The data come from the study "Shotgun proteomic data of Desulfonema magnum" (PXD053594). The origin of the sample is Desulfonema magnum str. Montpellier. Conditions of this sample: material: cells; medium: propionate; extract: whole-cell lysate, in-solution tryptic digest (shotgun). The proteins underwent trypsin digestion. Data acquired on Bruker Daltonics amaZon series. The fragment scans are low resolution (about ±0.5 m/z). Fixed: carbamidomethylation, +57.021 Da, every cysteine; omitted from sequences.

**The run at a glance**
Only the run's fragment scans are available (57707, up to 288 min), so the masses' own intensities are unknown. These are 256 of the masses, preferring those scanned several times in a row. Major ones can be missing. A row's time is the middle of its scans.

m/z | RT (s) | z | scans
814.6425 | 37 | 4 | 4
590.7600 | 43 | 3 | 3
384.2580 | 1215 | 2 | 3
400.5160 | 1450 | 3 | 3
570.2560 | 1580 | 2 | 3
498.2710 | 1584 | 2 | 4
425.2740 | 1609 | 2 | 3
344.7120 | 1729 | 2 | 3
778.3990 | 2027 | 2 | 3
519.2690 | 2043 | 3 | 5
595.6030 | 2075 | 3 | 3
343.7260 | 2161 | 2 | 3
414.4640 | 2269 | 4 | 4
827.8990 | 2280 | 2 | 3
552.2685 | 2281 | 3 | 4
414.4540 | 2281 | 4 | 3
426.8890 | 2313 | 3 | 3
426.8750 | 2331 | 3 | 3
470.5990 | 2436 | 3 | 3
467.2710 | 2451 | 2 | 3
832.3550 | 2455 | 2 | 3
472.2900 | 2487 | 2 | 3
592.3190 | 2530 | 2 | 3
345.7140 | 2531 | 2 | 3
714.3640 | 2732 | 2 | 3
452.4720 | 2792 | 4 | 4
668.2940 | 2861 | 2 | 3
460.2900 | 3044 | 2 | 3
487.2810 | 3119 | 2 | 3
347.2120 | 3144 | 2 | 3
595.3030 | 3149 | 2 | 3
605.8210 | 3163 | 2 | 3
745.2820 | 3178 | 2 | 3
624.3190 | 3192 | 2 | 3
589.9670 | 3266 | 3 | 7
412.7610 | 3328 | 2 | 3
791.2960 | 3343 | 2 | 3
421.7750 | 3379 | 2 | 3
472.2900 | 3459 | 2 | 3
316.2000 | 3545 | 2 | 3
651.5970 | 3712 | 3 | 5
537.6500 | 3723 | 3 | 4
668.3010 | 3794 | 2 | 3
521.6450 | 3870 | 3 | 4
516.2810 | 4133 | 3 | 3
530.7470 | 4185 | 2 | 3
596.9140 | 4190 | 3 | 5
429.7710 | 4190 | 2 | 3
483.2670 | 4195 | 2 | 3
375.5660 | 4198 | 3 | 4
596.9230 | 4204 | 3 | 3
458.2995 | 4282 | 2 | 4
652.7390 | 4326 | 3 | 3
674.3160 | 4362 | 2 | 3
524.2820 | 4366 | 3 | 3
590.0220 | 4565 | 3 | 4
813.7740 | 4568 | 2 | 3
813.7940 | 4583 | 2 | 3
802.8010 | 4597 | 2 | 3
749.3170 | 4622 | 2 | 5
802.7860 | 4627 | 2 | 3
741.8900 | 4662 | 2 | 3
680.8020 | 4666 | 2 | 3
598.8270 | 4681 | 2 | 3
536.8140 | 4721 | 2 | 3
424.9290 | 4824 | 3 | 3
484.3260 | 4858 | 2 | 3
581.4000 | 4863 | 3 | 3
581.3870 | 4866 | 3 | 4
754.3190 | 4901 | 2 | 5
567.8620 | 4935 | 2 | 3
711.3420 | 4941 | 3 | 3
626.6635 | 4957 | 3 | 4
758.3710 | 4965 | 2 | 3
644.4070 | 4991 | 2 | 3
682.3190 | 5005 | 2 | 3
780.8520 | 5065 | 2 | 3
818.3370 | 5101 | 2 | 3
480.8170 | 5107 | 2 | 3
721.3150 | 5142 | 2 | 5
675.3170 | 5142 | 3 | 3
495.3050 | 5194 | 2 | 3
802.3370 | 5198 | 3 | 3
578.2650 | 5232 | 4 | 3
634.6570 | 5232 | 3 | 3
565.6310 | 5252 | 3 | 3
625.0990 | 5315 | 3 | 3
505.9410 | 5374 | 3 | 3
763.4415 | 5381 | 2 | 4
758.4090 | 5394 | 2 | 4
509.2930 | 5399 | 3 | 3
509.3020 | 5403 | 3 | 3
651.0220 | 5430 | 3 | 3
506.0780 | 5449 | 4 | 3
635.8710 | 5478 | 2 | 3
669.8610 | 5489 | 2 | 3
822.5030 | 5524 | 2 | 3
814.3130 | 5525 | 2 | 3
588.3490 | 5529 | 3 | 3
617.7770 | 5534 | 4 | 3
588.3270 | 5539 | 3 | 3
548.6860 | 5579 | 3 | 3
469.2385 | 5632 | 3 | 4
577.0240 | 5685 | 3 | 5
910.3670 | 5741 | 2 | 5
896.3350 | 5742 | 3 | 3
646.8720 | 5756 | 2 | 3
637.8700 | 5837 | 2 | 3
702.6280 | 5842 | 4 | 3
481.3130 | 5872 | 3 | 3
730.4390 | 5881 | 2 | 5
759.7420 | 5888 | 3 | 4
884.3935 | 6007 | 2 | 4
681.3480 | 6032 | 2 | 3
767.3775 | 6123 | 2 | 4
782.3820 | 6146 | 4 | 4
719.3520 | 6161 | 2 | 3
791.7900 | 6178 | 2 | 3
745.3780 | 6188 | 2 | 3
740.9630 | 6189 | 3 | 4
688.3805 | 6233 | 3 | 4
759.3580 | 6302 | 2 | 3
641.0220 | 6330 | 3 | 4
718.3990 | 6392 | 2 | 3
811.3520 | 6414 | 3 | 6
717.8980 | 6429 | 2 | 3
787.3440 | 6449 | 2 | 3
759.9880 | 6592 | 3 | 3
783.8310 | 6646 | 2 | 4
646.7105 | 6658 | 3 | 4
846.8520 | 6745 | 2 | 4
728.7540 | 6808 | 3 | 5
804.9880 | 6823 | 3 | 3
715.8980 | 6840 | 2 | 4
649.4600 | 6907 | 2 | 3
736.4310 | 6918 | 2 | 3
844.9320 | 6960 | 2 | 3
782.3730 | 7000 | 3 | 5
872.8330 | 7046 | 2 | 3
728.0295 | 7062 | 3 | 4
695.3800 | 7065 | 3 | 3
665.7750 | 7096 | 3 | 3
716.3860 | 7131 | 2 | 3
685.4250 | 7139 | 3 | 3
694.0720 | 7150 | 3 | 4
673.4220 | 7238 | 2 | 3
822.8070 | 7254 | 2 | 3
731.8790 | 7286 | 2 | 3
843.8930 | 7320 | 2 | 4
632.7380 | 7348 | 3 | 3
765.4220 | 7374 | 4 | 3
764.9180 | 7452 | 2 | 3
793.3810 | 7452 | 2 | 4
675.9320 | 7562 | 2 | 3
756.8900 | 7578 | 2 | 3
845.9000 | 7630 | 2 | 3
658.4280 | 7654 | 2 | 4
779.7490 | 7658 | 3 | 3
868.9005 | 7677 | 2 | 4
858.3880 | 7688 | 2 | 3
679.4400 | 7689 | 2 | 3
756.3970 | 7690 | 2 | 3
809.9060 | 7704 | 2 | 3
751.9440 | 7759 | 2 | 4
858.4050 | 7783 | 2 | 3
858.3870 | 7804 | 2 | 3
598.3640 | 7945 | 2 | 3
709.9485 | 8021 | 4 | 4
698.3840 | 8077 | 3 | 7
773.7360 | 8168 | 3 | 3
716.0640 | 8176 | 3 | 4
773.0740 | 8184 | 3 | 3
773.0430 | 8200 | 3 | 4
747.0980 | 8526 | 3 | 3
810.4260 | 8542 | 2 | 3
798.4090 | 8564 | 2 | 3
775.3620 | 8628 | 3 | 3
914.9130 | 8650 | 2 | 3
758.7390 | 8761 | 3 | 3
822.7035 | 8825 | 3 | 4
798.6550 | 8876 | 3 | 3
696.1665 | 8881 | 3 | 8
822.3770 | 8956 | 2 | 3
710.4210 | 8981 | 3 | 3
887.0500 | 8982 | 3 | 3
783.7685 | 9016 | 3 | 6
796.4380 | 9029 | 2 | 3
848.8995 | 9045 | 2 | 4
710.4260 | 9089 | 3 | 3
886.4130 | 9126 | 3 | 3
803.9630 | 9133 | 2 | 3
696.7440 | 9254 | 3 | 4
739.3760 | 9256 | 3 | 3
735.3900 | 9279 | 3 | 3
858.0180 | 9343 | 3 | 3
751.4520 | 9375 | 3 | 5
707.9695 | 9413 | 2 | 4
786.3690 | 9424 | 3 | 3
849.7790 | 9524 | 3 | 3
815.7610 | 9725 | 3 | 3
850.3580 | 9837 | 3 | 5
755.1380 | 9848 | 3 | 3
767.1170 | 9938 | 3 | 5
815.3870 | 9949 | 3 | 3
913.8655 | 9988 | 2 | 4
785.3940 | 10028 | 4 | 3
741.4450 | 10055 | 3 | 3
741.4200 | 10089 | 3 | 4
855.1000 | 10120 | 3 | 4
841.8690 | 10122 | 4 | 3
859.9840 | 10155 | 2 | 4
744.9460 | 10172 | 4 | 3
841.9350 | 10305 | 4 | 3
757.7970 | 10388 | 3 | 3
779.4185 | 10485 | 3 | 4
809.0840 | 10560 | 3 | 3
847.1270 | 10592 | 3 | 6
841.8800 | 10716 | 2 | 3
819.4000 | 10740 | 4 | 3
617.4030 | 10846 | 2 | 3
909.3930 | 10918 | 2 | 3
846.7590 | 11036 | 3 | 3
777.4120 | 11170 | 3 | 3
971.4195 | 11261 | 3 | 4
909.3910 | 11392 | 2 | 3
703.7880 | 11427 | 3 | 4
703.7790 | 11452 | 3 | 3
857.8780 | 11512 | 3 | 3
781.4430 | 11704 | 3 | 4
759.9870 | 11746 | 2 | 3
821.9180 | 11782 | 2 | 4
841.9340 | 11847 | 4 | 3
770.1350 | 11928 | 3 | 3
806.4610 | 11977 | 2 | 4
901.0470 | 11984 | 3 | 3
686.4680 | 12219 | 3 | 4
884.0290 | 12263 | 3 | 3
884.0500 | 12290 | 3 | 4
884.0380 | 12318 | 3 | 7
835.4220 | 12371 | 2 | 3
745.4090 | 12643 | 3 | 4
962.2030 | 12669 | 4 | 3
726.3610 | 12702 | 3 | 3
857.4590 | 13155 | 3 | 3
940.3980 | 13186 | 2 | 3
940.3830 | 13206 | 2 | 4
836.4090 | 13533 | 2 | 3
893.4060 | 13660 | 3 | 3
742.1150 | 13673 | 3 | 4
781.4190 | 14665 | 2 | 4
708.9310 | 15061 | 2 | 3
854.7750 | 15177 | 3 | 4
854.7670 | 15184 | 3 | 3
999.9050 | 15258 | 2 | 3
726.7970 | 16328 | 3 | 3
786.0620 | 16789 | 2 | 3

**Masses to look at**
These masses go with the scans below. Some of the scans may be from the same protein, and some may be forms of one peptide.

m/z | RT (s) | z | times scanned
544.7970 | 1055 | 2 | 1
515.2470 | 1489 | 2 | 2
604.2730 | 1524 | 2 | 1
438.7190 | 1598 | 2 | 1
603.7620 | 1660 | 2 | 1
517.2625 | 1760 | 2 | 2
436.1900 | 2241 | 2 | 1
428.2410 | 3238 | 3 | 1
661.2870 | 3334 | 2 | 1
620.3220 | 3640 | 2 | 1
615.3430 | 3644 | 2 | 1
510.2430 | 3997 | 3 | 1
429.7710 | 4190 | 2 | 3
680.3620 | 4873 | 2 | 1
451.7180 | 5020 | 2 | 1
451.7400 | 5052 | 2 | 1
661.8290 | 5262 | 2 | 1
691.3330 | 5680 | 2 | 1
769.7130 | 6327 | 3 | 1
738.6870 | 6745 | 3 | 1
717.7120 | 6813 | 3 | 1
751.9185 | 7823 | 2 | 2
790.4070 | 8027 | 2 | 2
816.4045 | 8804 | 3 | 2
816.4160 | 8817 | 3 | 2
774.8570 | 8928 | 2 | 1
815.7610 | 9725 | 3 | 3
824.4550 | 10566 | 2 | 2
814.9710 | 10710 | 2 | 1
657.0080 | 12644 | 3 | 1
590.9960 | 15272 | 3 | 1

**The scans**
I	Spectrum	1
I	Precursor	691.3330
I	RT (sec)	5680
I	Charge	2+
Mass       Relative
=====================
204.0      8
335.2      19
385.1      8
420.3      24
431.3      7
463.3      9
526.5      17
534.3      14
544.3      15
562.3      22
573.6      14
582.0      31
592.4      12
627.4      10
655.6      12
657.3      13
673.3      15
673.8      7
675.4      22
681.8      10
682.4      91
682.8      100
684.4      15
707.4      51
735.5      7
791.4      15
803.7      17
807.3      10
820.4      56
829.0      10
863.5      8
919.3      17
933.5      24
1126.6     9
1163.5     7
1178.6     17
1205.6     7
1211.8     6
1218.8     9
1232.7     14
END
Potential peptides:
1. FATEIIDEQMGK [99%]
Peak labels:
mz,ion
682.4,prec-H2O 2+
820.4,y7
707.4,y6
933.5,y8
562.3,b5
675.4,b6
335.2,y3
1178.6,b10
919.3,b8
544.3,b5-H2O
534.3,a5
657.3,b6-H2O
592.4,y5
463.3,y4
431.3,b4-H2O
1163.5,y10

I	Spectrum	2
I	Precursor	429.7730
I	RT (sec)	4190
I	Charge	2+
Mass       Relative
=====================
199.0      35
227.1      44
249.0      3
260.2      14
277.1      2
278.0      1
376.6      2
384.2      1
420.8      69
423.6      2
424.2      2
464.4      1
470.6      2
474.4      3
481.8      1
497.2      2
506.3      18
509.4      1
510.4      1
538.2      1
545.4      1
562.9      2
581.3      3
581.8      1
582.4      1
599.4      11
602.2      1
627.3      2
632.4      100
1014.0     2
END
Potential peptides:
1. LISAVDLK [95%]
Peak labels:
mz,ion
632.4,y6
420.8,prec-H2O 2+
227.1,b2
199.0,a2
260.2,y2
599.4,b6
474.4,y4
581.3,b6-H2O

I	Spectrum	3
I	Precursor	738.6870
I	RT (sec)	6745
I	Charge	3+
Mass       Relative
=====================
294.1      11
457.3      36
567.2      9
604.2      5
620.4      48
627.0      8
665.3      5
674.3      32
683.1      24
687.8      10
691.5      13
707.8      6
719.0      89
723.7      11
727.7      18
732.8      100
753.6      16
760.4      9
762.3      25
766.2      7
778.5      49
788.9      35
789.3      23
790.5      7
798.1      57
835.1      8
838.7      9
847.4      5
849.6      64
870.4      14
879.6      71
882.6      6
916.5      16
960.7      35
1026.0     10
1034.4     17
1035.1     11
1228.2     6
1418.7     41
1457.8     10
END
Potential peptides:
1. HAIYYDTETGTLASAYYFK [90%]
Peak labels:
mz,ion
732.8,prec-H2O 3+
719.0,b13 2+
879.6,b16 2+
849.6,y7
798.1,b15 2+
778.5,y6
620.4,y4
1418.7,b13-H2O
457.3,y3
788.9,b15-H2O 2+
960.7,b17 2+
674.3,b12-H2O 2+ or y5-NH3
762.3,b14 2+
1034.4,b18 2+
753.6,b14-H2O 2+
870.4,b16-H2O 2+
691.5,y5
294.1,y2 or a3
1026.0,b18-H2O 2+ or b18-NH3 2+
760.4,y6-H2O
567.2,b10-H2O 2+
627.0,b11 2+
847.4,b7-NH3

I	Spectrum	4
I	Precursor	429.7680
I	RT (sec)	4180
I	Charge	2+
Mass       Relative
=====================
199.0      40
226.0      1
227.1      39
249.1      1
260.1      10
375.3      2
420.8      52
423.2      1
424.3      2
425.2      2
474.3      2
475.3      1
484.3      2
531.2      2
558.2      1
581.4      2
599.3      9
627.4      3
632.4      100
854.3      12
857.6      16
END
Same precursor as scan 2 and at about the same time. Shared peaks include that scan's b2, b6, y2 and y6.
Potential peptides:
1. LISAVDLK [98%]
Peak labels:
mz,ion
632.4,y6
420.8,prec-H2O 2+
199.0,a2
227.1,b2
260.1,y2
599.3,b6
484.3,b5
375.3,y3

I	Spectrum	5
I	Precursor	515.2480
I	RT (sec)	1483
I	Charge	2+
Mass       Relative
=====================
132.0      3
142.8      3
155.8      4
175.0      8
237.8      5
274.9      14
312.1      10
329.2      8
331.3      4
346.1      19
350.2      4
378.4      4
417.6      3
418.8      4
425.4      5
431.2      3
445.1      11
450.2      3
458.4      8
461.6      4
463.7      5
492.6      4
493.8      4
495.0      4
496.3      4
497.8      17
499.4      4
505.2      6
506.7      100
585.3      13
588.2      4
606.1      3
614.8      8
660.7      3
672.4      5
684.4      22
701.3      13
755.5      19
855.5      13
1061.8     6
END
Potential peptides:
1. NCAVCIHR [99%]
Peak labels:
mz,ion
684.4,y5
755.5,y6
346.1,b3
274.9,b2
585.3,y4
701.3,b6-NH3
855.5,b7
445.1,b4
312.1,y2
458.4,y7 2+
175.0,y1
329.2,b3-NH3
425.4,y3
378.4,y6 2+
588.2,b5-NH3

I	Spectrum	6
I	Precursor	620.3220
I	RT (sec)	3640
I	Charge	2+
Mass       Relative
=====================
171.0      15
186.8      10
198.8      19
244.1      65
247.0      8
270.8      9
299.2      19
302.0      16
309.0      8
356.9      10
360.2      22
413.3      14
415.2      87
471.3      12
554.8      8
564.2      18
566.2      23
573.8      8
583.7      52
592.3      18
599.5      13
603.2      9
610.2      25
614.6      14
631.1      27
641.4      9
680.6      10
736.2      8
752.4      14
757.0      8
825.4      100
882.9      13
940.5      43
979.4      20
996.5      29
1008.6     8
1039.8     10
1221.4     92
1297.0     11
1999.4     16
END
Potential peptides:
1. LGEDPEQNIPK [99%]
Peak labels:
mz,ion
825.4,y7
415.2,b4
244.1,y2
940.5,y8
996.5,b9
979.4,b9-NH3
564.2,y10 2+
171.0,b2
413.3,y7 2+
752.4,b7-NH3
599.5,y5
471.3,y4
641.4,b6
554.8,y10-H2O 2+

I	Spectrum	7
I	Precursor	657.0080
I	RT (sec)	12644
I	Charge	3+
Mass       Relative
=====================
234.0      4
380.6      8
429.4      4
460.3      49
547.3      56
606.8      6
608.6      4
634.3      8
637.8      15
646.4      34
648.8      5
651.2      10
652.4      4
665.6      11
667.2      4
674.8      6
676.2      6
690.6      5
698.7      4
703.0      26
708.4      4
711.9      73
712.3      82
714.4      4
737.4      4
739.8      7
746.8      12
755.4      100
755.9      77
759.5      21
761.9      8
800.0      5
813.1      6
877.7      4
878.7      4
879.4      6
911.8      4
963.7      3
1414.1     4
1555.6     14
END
Potential peptides:
1. LTDVFMAVFDAIVSPESK [90%]
Peak labels:
mz,ion
755.4,b14 2+
712.3,b13 2+
547.3,y5
460.3,y4
646.4,y6
703.0,b13-H2O 2+
759.5,y7
746.8,b14-H2O 2+ or b14-NH3 2+
651.2,prec-H2O 3+
761.9,y14-H2O 2+
877.7,b8
234.0,y2
429.4,b4

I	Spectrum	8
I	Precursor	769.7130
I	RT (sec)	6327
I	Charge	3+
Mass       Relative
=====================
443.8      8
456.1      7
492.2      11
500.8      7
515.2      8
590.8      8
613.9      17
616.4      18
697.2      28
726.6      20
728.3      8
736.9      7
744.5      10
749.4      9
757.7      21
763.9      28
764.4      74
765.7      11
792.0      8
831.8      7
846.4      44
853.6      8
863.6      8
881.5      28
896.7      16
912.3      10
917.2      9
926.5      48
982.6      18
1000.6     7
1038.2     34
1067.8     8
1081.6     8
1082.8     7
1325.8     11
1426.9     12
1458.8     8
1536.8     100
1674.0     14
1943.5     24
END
Potential peptides:
1. RLADEIIGMNLVTHQTGPEGR [90%]
Peak labels:
mz,ion
926.5,y17 2+
846.4,b15 2+
1038.2,b19 2+
763.9,prec-H2O 3+
881.5,y8
982.6,y9
616.4,y6
613.9,b11 2+
1674.0,b15-H2O
1426.9,b13
1325.8,b12
744.5,y7
1081.6,y10
863.6,y8-H2O
515.2,y5
1082.8,y10 isotope

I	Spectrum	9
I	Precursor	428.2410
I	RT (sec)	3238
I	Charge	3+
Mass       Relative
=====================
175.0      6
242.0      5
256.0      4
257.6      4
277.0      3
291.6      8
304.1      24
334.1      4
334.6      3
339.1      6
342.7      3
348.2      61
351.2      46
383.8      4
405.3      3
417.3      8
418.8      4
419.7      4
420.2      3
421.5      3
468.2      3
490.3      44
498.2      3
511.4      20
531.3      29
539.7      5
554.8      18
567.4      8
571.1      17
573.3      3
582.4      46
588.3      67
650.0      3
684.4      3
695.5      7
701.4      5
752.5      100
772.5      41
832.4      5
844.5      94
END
Potential peptides:
1. KGEPVAIGNLER [99%]
Peak labels:
mz,ion
752.5,b8
588.3,y5
348.2,b7 2+
582.4,b6
351.2,y6 2+
490.3,b10 2+
772.5,y7
531.3,y4
304.1,y2
511.4,b5
554.8,b11 2+
291.6,b6 2+
417.3,y3
695.5,b7
701.4,y6
684.4,y6-NH3

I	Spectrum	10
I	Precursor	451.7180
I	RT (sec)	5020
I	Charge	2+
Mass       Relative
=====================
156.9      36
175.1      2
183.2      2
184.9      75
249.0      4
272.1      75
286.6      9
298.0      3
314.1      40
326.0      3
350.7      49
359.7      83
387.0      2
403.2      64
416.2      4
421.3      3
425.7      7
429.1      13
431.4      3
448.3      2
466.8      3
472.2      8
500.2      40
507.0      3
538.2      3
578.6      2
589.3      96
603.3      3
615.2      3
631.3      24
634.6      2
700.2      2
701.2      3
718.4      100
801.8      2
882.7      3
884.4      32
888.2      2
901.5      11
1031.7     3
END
Potential peptides:
1. ALEWMPR [99%]
Peak labels:
mz,ion
718.4,y5
589.3,y4
359.7,y5 2+
272.1,y2
184.9,b2
403.2,y3
314.1,b3
500.2,b4
631.3,b5
286.6,y4-NH3 2+ or y4-H2O 2+
472.2,a4
416.2,y6 2+
603.3,a5
701.2,y5-NH3
175.1,y1

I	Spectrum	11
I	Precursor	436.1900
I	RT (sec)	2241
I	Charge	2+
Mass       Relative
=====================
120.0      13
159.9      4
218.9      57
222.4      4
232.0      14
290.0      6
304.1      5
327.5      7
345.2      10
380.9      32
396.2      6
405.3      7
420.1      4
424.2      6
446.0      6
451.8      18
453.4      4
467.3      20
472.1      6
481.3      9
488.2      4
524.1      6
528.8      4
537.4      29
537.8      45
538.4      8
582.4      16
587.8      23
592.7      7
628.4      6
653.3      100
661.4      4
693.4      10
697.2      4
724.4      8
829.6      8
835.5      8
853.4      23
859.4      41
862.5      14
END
Potential peptides:
1. FAADYER [99%]
Peak labels:
mz,ion
653.3,y5
467.3,y3
582.4,y4
724.4,y6
405.3,b4
697.2,b6

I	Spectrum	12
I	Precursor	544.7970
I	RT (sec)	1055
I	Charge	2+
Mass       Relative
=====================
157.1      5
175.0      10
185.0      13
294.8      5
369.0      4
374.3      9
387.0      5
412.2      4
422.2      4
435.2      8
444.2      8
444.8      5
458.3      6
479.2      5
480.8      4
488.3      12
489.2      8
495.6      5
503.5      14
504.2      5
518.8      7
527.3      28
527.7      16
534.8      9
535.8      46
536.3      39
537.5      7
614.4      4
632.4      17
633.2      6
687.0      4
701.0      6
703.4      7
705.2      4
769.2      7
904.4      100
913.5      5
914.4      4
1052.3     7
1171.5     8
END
Potential peptides:
1. LANSAEEAKR [99%]
Peak labels:
mz,ion
904.4,y8
535.8,prec-H2O 2+
632.4,y5
503.5,y4
185.0,b2
488.3,y9 2+
175.0,y1
374.3,y3
769.2,b8-NH3
703.4,y6
633.2,y5 isotope
614.4,y5-H2O
369.0,b4-NH3

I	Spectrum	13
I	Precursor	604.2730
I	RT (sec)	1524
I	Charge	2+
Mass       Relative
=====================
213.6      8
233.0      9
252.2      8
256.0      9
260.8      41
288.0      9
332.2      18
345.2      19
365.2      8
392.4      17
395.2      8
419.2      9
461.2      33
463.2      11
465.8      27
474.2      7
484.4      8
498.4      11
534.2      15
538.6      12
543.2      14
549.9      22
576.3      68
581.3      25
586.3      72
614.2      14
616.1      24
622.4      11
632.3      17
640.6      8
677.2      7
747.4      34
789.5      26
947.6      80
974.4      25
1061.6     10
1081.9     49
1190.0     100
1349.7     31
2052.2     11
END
Potential peptides:
1. MEGTNVDEGQK [99%]
Peak labels:
mz,ion
947.6,y9
576.3,y5
747.4,b7
461.2,y4
789.5,y7
332.2,y3
632.3,b6
614.2,b6-H2O
538.6,y10 2+
419.2,b4
395.2,y7 2+
474.2,y9 2+

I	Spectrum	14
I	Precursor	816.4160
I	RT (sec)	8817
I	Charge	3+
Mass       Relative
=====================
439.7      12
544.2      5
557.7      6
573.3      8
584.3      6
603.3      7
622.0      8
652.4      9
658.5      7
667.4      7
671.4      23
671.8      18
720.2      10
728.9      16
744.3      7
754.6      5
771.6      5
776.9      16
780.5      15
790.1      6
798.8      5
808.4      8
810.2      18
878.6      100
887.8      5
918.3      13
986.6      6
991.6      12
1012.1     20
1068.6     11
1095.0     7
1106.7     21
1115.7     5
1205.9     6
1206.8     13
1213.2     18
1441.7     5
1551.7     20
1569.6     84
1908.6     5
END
Potential peptides:
1. KPSCVEGCPVQVDIPGFIGFIK [90%]
Peak labels:
mz,ion
878.6,y8
1569.6,b14
671.4,b12 2+
1106.7,y10
1012.1,b19-H2O 2+
1551.7,b14-H2O
728.9,b13 2+
918.3,b8
439.7,y8 2+
991.6,y9
720.2,b13-H2O 2+ or b13-NH3 2+
622.0,b11 2+
1095.0,b20 2+
667.4,y12 2+
603.3,y11 2+
658.5,y12-H2O 2+
557.7,b10 2+
544.2,a5

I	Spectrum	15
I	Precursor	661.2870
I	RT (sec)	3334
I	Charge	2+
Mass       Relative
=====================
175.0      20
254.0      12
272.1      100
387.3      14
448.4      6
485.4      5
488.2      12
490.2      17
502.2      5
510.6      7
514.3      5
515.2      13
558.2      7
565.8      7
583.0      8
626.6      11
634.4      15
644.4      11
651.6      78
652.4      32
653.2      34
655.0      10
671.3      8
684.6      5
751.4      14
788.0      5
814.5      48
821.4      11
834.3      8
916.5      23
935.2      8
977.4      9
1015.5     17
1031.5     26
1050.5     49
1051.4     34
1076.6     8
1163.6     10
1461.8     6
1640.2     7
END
Potential peptides:
1. GTGEYYYTDPR [99%]
Peak labels:
mz,ion
272.1,y2
651.6,y5
1050.5,b9
814.5,y6
1051.4,b9 isotope
175.0,y1
490.2,b5-H2O
634.4,y5-NH3
387.3,y3
488.2,y4
254.0,y2-H2O
1163.6,y9
977.4,y7
834.3,b7
671.3,b6
935.2,b8

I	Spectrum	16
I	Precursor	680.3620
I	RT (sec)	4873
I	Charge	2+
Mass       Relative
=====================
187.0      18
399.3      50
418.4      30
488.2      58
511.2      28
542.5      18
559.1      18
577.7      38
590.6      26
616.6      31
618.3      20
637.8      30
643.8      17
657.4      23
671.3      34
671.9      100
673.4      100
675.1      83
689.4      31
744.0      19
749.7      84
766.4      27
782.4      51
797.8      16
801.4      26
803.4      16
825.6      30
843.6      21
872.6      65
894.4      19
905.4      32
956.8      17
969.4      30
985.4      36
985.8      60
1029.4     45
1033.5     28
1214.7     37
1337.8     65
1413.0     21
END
Potential peptides:
1. CDVLAQGVVEAAK [99%]
Peak labels:
mz,ion
673.4,y7
872.6,y9
985.8,y10
488.2,b4
671.3,prec-H2O 2+
616.6,y6
418.4,y4
825.6,b8-H2O
801.4,y8
843.6,b8
559.1,b5

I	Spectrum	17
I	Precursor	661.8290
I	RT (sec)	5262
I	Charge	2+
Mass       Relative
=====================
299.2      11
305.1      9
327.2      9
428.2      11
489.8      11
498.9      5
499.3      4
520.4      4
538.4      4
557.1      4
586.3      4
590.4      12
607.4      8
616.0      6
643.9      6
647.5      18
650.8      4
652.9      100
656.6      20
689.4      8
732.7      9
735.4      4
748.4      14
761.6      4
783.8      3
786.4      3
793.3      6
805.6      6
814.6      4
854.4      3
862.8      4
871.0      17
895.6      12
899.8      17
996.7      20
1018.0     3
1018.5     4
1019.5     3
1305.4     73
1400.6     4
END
Potential peptides:
1. YYTFTGATLSAK [99%]
Peak labels:
mz,ion
652.9,prec-H2O 2+
996.7,y10
647.5,y7
748.4,y8
895.6,y9
590.4,y6
489.8,y10-H2O 2+
428.2,b3
299.2,a2
327.2,b2
305.1,y3
498.9,y10 2+
1018.5,b9
786.4,b7-H2O

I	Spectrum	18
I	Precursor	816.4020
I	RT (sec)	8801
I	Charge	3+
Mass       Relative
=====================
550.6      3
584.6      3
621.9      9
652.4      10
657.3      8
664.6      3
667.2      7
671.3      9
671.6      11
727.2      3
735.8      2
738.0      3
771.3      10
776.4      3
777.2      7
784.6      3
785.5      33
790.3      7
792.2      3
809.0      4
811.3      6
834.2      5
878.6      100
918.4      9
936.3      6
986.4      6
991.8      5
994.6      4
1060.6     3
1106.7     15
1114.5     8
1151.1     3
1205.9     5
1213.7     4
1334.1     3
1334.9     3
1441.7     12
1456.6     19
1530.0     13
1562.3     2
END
The same precursor as scan 14 and at about the same time. Recurring here: scan 14's b8, b11 2+, b12 2+, y8, y9 and y10.
Potential peptides:
1. KPSCVEGCPVQVDIPGFIGFIK [90%]
Peak labels:
mz,ion
878.6,y8
785.5,b14 2+
1456.6,b13
1106.7,y10
1530.0,y14
671.6,b12 2+
918.4,b8
621.9,b11 2+
1114.5,b10
991.8,y9
834.2,b15 2+
776.4,b14-H2O 2+

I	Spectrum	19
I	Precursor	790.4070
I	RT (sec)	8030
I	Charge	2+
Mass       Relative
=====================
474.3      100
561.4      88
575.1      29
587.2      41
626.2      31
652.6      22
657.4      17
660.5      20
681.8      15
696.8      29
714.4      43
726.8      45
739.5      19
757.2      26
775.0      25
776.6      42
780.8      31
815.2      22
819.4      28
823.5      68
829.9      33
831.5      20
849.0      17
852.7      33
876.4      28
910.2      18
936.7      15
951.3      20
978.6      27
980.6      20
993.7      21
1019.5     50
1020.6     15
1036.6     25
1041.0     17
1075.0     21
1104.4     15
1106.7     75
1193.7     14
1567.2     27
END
Potential peptides:
1. TGEVAEGLYVSWIR [99%]
Peak labels:
mz,ion
474.3,y3
561.4,y4
1106.7,b11
823.5,y6
1019.5,b10
587.2,b6
626.2,b7-H2O
993.7,y8
660.5,y5
936.7,y7
1020.6,b10 isotope
1193.7,y10

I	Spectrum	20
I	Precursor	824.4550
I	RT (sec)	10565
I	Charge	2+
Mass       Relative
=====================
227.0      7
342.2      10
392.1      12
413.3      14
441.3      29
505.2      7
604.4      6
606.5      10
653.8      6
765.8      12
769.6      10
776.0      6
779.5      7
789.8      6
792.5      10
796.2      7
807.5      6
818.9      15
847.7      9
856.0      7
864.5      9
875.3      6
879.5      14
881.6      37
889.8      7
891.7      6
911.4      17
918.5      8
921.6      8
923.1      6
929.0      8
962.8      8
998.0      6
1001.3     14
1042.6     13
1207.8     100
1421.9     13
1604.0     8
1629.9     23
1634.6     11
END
Potential peptides:
1. ILDVPDILYTLNMK [99%]
Peak labels:
mz,ion
1207.8,y10
441.3,b4
879.5,b8
413.3,a4
1421.9,y12
1042.6,b9
392.1,y3
769.6,y6
342.2,b3
606.5,y5
864.5,y7-H2O
227.0,b2
505.2,y4
653.8,y11 2+
604.4,y10 2+

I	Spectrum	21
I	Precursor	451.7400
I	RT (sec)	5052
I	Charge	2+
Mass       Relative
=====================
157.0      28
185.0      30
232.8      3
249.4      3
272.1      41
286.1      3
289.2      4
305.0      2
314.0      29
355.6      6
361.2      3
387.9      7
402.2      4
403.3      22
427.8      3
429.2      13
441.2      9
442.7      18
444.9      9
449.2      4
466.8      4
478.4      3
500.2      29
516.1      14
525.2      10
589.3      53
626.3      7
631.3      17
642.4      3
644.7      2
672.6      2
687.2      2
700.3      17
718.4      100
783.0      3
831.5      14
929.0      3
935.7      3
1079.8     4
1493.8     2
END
The same precursor as scan 10. The peaks in common include that scan's b2, b3, b4, b5, y2, y3, y4 and y5.
Potential peptides:
1. ALEWMPR [99%]
Peak labels:
mz,ion
718.4,y5
589.3,y4
272.1,y2
185.0,b2
314.0,b3
500.2,b4
157.0,a2 or y1-H2O
403.3,y3
442.7,prec-H2O 2+
631.3,b5
700.3,y5-H2O
831.5,y6

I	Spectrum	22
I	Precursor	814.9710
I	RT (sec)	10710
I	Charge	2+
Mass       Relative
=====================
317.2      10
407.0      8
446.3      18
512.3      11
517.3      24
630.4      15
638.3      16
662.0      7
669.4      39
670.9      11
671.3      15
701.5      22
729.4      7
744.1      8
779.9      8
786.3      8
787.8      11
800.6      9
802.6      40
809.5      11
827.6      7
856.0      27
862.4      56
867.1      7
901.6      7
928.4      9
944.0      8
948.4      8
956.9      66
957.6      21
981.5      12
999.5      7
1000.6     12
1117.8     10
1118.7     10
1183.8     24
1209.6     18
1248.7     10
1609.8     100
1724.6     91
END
Potential peptides:
1. GGIKMALDNVIAEGIK [98%]
Peak labels:
mz,ion
517.3,y5
1183.8,b12
701.5,y13 2+
446.3,y4
630.4,y6
671.3,b7
981.5,b10-H2O
317.2,y3
786.3,b8 or y15 2+
999.5,b10
729.4,y7

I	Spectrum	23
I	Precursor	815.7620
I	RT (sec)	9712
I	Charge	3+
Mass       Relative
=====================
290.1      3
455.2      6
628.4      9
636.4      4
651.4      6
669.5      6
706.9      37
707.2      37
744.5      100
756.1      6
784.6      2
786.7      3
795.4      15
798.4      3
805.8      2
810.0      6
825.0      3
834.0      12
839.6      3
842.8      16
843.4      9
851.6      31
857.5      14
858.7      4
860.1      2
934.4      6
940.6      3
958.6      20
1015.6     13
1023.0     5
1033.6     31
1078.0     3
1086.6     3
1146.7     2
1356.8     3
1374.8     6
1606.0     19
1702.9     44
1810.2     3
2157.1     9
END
Potential peptides:
1. EYIDKGDLVPDEITIPMILDR [90%]
Peak labels:
mz,ion
744.5,y6
707.2,y12 2+
851.6,b15 2+
1033.6,b9
958.6,y8
842.8,b15-H2O 2+ or b15-NH3 2+
857.5,y7
1015.6,b9-H2O
810.0,prec-H2O 3+
1374.8,b12
934.4,b8
290.1,y2
1356.8,b12-H2O
940.6,y8-H2O
839.6,y7-H2O

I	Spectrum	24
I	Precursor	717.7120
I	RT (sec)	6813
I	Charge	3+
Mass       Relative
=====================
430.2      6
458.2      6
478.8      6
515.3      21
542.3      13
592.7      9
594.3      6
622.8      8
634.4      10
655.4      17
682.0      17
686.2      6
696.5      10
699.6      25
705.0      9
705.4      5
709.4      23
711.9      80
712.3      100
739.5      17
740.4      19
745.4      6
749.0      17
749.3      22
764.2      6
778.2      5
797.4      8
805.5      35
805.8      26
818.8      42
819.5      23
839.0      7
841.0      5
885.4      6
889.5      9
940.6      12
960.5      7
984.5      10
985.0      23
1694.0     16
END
Potential peptides:
1. LADEIIGMNLVTHQTGPEGR [90%]
Peak labels:
mz,ion
712.3,b7
711.9,prec-H2O 3+
818.8,b15 2+
805.5,y15 2+
749.3,y14 2+
515.3,y5
655.4,b6
1694.0,b16
542.3,b5
960.5,b18 2+
458.2,y4

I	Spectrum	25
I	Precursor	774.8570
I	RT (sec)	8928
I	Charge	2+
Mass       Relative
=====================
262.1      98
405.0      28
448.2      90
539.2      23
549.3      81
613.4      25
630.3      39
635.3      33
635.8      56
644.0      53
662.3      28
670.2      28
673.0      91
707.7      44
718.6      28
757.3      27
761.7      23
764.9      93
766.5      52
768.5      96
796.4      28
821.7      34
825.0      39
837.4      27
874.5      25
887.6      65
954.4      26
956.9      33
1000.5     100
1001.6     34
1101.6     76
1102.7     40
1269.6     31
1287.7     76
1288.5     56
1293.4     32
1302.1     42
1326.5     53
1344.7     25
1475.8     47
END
Potential peptides:
1. AADSIHEYLTWGW [99%]
Peak labels:
mz,ion
1000.5,b9
262.1,y2
673.0,b12 2+
448.2,y3
549.3,y4
1101.6,b10
1287.7,b11
887.6,b8
1288.5,b11 isotope
1102.7,b10 isotope
1001.6,b9 isotope
1269.6,b11-H2O
662.3,y5
954.4,y7
1344.7,b12

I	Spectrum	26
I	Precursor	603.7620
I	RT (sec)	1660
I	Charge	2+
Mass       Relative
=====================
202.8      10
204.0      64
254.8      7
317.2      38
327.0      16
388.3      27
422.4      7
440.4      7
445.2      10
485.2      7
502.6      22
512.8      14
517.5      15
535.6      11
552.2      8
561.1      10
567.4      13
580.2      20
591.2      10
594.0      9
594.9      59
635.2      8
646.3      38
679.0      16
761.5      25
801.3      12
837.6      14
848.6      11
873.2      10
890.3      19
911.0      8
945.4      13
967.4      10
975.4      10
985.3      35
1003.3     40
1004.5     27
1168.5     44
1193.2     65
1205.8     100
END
Potential peptides:
1. SDDQDEEAIGK [99%]
Peak labels:
mz,ion
204.0,y2
594.9,prec-H2O 2+
1003.3,b9
646.3,y6
317.2,y3
985.3,b9-H2O
388.3,y4
761.5,y7
502.6,y9 2+
890.3,b8
517.5,y5
801.3,b7-H2O
975.4,a9
561.1,b5
445.2,y8 2+
873.2,b8-NH3

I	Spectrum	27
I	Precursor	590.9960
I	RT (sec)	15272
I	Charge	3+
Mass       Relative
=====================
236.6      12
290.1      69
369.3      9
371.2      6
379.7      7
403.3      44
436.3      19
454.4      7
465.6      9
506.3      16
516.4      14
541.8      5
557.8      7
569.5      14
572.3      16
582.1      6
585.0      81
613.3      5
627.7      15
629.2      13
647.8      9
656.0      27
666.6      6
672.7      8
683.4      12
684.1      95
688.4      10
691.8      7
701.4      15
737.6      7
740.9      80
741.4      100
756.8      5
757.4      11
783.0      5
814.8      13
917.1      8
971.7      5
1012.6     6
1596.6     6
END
Potential peptides:
1. AANMALDIVIEIILDR via the M+1 peak [90%]
Peak labels:
mz,ion
684.1,b13 2+
585.0,prec-H2O 3+
740.9,b14 2+
290.1,y2
403.3,y3
436.3,y7 2+
572.3,b6
627.7,b12 2+
516.4,y4
629.2,y5
814.8,y14 2+
683.4,y12-NH3 2+ or y12-H2O 2+
757.4,y13 2+
647.8,y11-H2O 2+ or y11-NH3 2+
379.7,y6 2+
691.8,y12 2+
371.2,b4-NH3
1012.6,b10

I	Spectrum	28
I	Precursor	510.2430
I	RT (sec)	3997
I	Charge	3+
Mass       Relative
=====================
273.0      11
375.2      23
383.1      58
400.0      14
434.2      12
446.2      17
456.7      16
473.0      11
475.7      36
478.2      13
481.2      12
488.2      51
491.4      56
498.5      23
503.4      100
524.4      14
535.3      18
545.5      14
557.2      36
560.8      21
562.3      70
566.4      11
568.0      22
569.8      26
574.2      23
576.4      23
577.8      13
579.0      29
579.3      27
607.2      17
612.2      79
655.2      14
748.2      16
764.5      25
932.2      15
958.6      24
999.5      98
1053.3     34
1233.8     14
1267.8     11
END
Potential peptides:
1. QHQANADFELLDK [90%]
Peak labels:
mz,ion
562.3,b5-NH3
383.1,b7 2+ or y6 2+
488.2,y4
475.7,y8 2+
579.3,b5
764.5,y6
375.2,y3
568.0,y10 2+
456.7,b8 2+
577.8,b10 2+
1267.8,b11

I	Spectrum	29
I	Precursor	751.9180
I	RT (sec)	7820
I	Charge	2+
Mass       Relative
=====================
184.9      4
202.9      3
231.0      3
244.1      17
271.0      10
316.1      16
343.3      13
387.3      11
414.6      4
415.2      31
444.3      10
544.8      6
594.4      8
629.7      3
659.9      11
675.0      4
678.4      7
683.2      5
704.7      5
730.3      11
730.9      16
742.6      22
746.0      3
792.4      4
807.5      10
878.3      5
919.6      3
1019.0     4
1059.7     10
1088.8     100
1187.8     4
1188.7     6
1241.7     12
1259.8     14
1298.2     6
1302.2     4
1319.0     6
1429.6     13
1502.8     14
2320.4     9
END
Potential peptides:
1. ALMVPLAEYATVPK [99%]
Peak labels:
mz,ion
1088.8,y10
415.2,b4
742.6,prec-H2O 2+
244.1,y2
316.1,b3
1259.8,b12
343.3,y3
1241.7,b12-H2O
659.9,y12 2+
387.3,a4
444.3,y4
1059.7,b10
807.5,y7
594.4,y11 2+
1319.0,y12
544.8,y10 2+
878.3,y8
184.9,b2
1187.8,y11

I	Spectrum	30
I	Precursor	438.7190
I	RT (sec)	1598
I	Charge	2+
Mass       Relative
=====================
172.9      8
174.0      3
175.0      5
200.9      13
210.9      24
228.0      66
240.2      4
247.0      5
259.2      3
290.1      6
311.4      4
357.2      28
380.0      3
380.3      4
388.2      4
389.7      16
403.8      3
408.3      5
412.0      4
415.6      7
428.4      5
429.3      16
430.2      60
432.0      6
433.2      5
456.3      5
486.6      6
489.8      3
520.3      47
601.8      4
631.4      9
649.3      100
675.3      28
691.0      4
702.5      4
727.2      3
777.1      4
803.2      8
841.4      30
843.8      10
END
Potential peptides:
1. VQEVMDR [98%]
Peak labels:
mz,ion
649.3,y5
228.0,b2
520.3,y4
357.2,b3
210.9,b2-NH3
389.7,y6 2+
631.4,y5-H2O
290.1,y2
175.0,y1
456.3,b4
702.5,b6

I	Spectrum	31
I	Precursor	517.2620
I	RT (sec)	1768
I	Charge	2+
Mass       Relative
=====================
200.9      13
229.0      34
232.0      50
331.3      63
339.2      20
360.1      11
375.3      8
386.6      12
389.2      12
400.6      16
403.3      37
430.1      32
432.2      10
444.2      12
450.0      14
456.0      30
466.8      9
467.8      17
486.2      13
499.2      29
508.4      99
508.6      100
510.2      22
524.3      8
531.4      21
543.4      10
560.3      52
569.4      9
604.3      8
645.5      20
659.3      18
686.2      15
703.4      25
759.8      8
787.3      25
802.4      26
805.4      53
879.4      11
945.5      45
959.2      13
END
Potential peptides:
1. VECNTVVGR [99%]
Peak labels:
mz,ion
508.6,prec-H2O 2+
331.3,y3
805.4,y7
232.0,y2
403.3,y7 2+
229.0,b2
430.1,y4
802.4,b7
703.4,b6
531.4,y5
645.5,y6
467.8,y8 2+
486.2,b4-NH3
389.2,b3
604.3,b5

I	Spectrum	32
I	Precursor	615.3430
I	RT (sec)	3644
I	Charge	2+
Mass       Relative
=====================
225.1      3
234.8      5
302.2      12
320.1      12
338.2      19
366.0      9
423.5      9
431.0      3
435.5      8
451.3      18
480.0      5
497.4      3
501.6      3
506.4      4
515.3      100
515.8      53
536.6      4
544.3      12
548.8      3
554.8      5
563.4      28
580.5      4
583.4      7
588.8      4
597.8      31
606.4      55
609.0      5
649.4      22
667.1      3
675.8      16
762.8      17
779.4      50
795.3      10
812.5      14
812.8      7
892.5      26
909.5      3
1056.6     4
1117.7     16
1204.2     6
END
Potential peptides:
1. ISHIESGAIFR [99%]
Peak labels:
mz,ion
515.3,y9 2+
606.4,prec-H2O 2+
779.4,y7
563.4,y5
892.5,y8
649.4,b6-H2O
338.2,b3
451.3,b4
320.1,b3-H2O
435.5,y3
580.5,b5
506.4,y4

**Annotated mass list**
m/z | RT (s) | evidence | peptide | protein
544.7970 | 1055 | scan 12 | LANSAEEAKR | sucC2
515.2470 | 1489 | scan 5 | NCAVCIHR | 4Fe-4S cluster protein (A0A975BVS8)
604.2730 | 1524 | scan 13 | MEGTNVDEGQK | sucC2
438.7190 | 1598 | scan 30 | VQEVMDR | enoyl-CoA hydratase (A0A975BPW0)
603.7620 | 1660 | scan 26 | SDDQDEEAIGK | adk
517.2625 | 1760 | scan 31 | VECNTVVGR | Glutamate synthase (NADPH), homotetrameric (A0A975BU42)
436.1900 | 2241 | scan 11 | FAADYER | Glutamate synthase (NADPH), homotetrameric (A0A975BU42)
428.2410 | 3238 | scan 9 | KGEPVAIGNLER | Glutamate synthase (NADPH), homotetrameric (A0A975BU42)
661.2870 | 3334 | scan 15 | GTGEYYYTDPR | Pyruvate carboxyltransferase family protein (A0A975GP93)
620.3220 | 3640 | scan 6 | LGEDPEQNIPK | Pyruvate carboxyltransferase family protein (A0A975GP93)
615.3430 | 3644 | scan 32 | ISHIESGAIFR | adk
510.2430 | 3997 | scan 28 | QHQANADFELLDK | oah
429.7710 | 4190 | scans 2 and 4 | LISAVDLK | sucC2
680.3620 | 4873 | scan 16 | CDVLAQGVVEAAK | sucC2
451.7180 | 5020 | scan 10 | ALEWMPR | oah
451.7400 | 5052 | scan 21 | ALEWMPR | oah
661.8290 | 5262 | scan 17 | YYTFTGATLSAK | enoyl-CoA hydratase (A0A975BPW0)
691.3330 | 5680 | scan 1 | FATEIIDEQMGK | enoyl-CoA hydratase (A0A975BPW0)
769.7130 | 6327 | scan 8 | RLADEIIGMNLVTHQTGPEGR | sucC2
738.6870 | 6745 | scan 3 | HAIYYDTETGTLASAYYFK | adk
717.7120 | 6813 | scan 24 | LADEIIGMNLVTHQTGPEGR | sucC2
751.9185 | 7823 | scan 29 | ALMVPLAEYATVPK | CBS domain-containing protein (A0A975BH42)
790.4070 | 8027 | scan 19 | TGEVAEGLYVSWIR | oah
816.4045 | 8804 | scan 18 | KPSCVEGCPVQVDIPGFIGFIK | Glutamate synthase (NADPH), homotetrameric (A0A975BU42)
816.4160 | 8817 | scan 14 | KPSCVEGCPVQVDIPGFIGFIK | Glutamate synthase (NADPH), homotetrameric (A0A975BU42)
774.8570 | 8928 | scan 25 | AADSIHEYLTWGW | Glutamate synthase (NADPH), homotetrameric (A0A975BU42)
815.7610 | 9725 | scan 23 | EYIDKGDLVPDEITIPMILDR | adk
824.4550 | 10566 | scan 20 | ILDVPDILYTLNMK | acsA2
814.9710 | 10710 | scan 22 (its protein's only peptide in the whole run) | GGIKMALDNVIAEGIK | EcsC protein domain-containing protein (A0A975BWT2) (rests on one peptide)
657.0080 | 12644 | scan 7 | LTDVFMAVFDAIVSPESK | CBS domain-containing protein (A0A975BH42)
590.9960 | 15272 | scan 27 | AANMALDIVIEIILDR via the M+1 peak | adk

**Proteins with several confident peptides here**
- Scans 1, 17 and 30: 3 peptides of enoyl-CoA hydratase (dnm_055620, A0A975BPW0). These scans cover residues 283-289, 530-541 and 629-640 of its 679 residues.
- Scans 2, 4, 8, 12, 13, 16 and 24: 6 peptides of Succinate--CoA ligase [ADP-forming] subunit beta (sucC2, A0A975GQF9). These scans cover residues 62-91, 325-337, 349-359 and 368-375 of its 386 residues.
- Scans 3, 23, 26, 27 and 32: 5 peptides of Adenylate kinase (adk, A0A975BKU8). These scans cover residues 26-36, 51-71, 102-117, 163-173 and 175-193 of its 220 residues.
- Scans 6 and 15: 2 peptides of Pyruvate carboxyltransferase family protein (dnm_037070, A0A975GP93). These scans cover residues 281-291 and 364-374 of its 389 residues.
- Scans 7 and 29: 2 peptides of CBS domain-containing protein (dnm_014110, A0A975BH42). These scans cover residues 8-21 and 170-187 of its 187 residues.
- Scans 9, 11, 14, 18, 25 and 31: 5 peptides of Glutamate synthase (NADPH), homotetrameric (dnm_073720, A0A975BU42). These scans cover residues 52-73, 113-131, 213-221 and 458-470 of its 470 residues.
- Scans 10, 19, 21 and 28: 3 peptides of 6-oxocyclohex-1-ene-1-carbonyl-CoA hydratase (oah, A0A975BRH0). These scans cover residues 2-8, 44-57 and 271-283 of its 381 residues.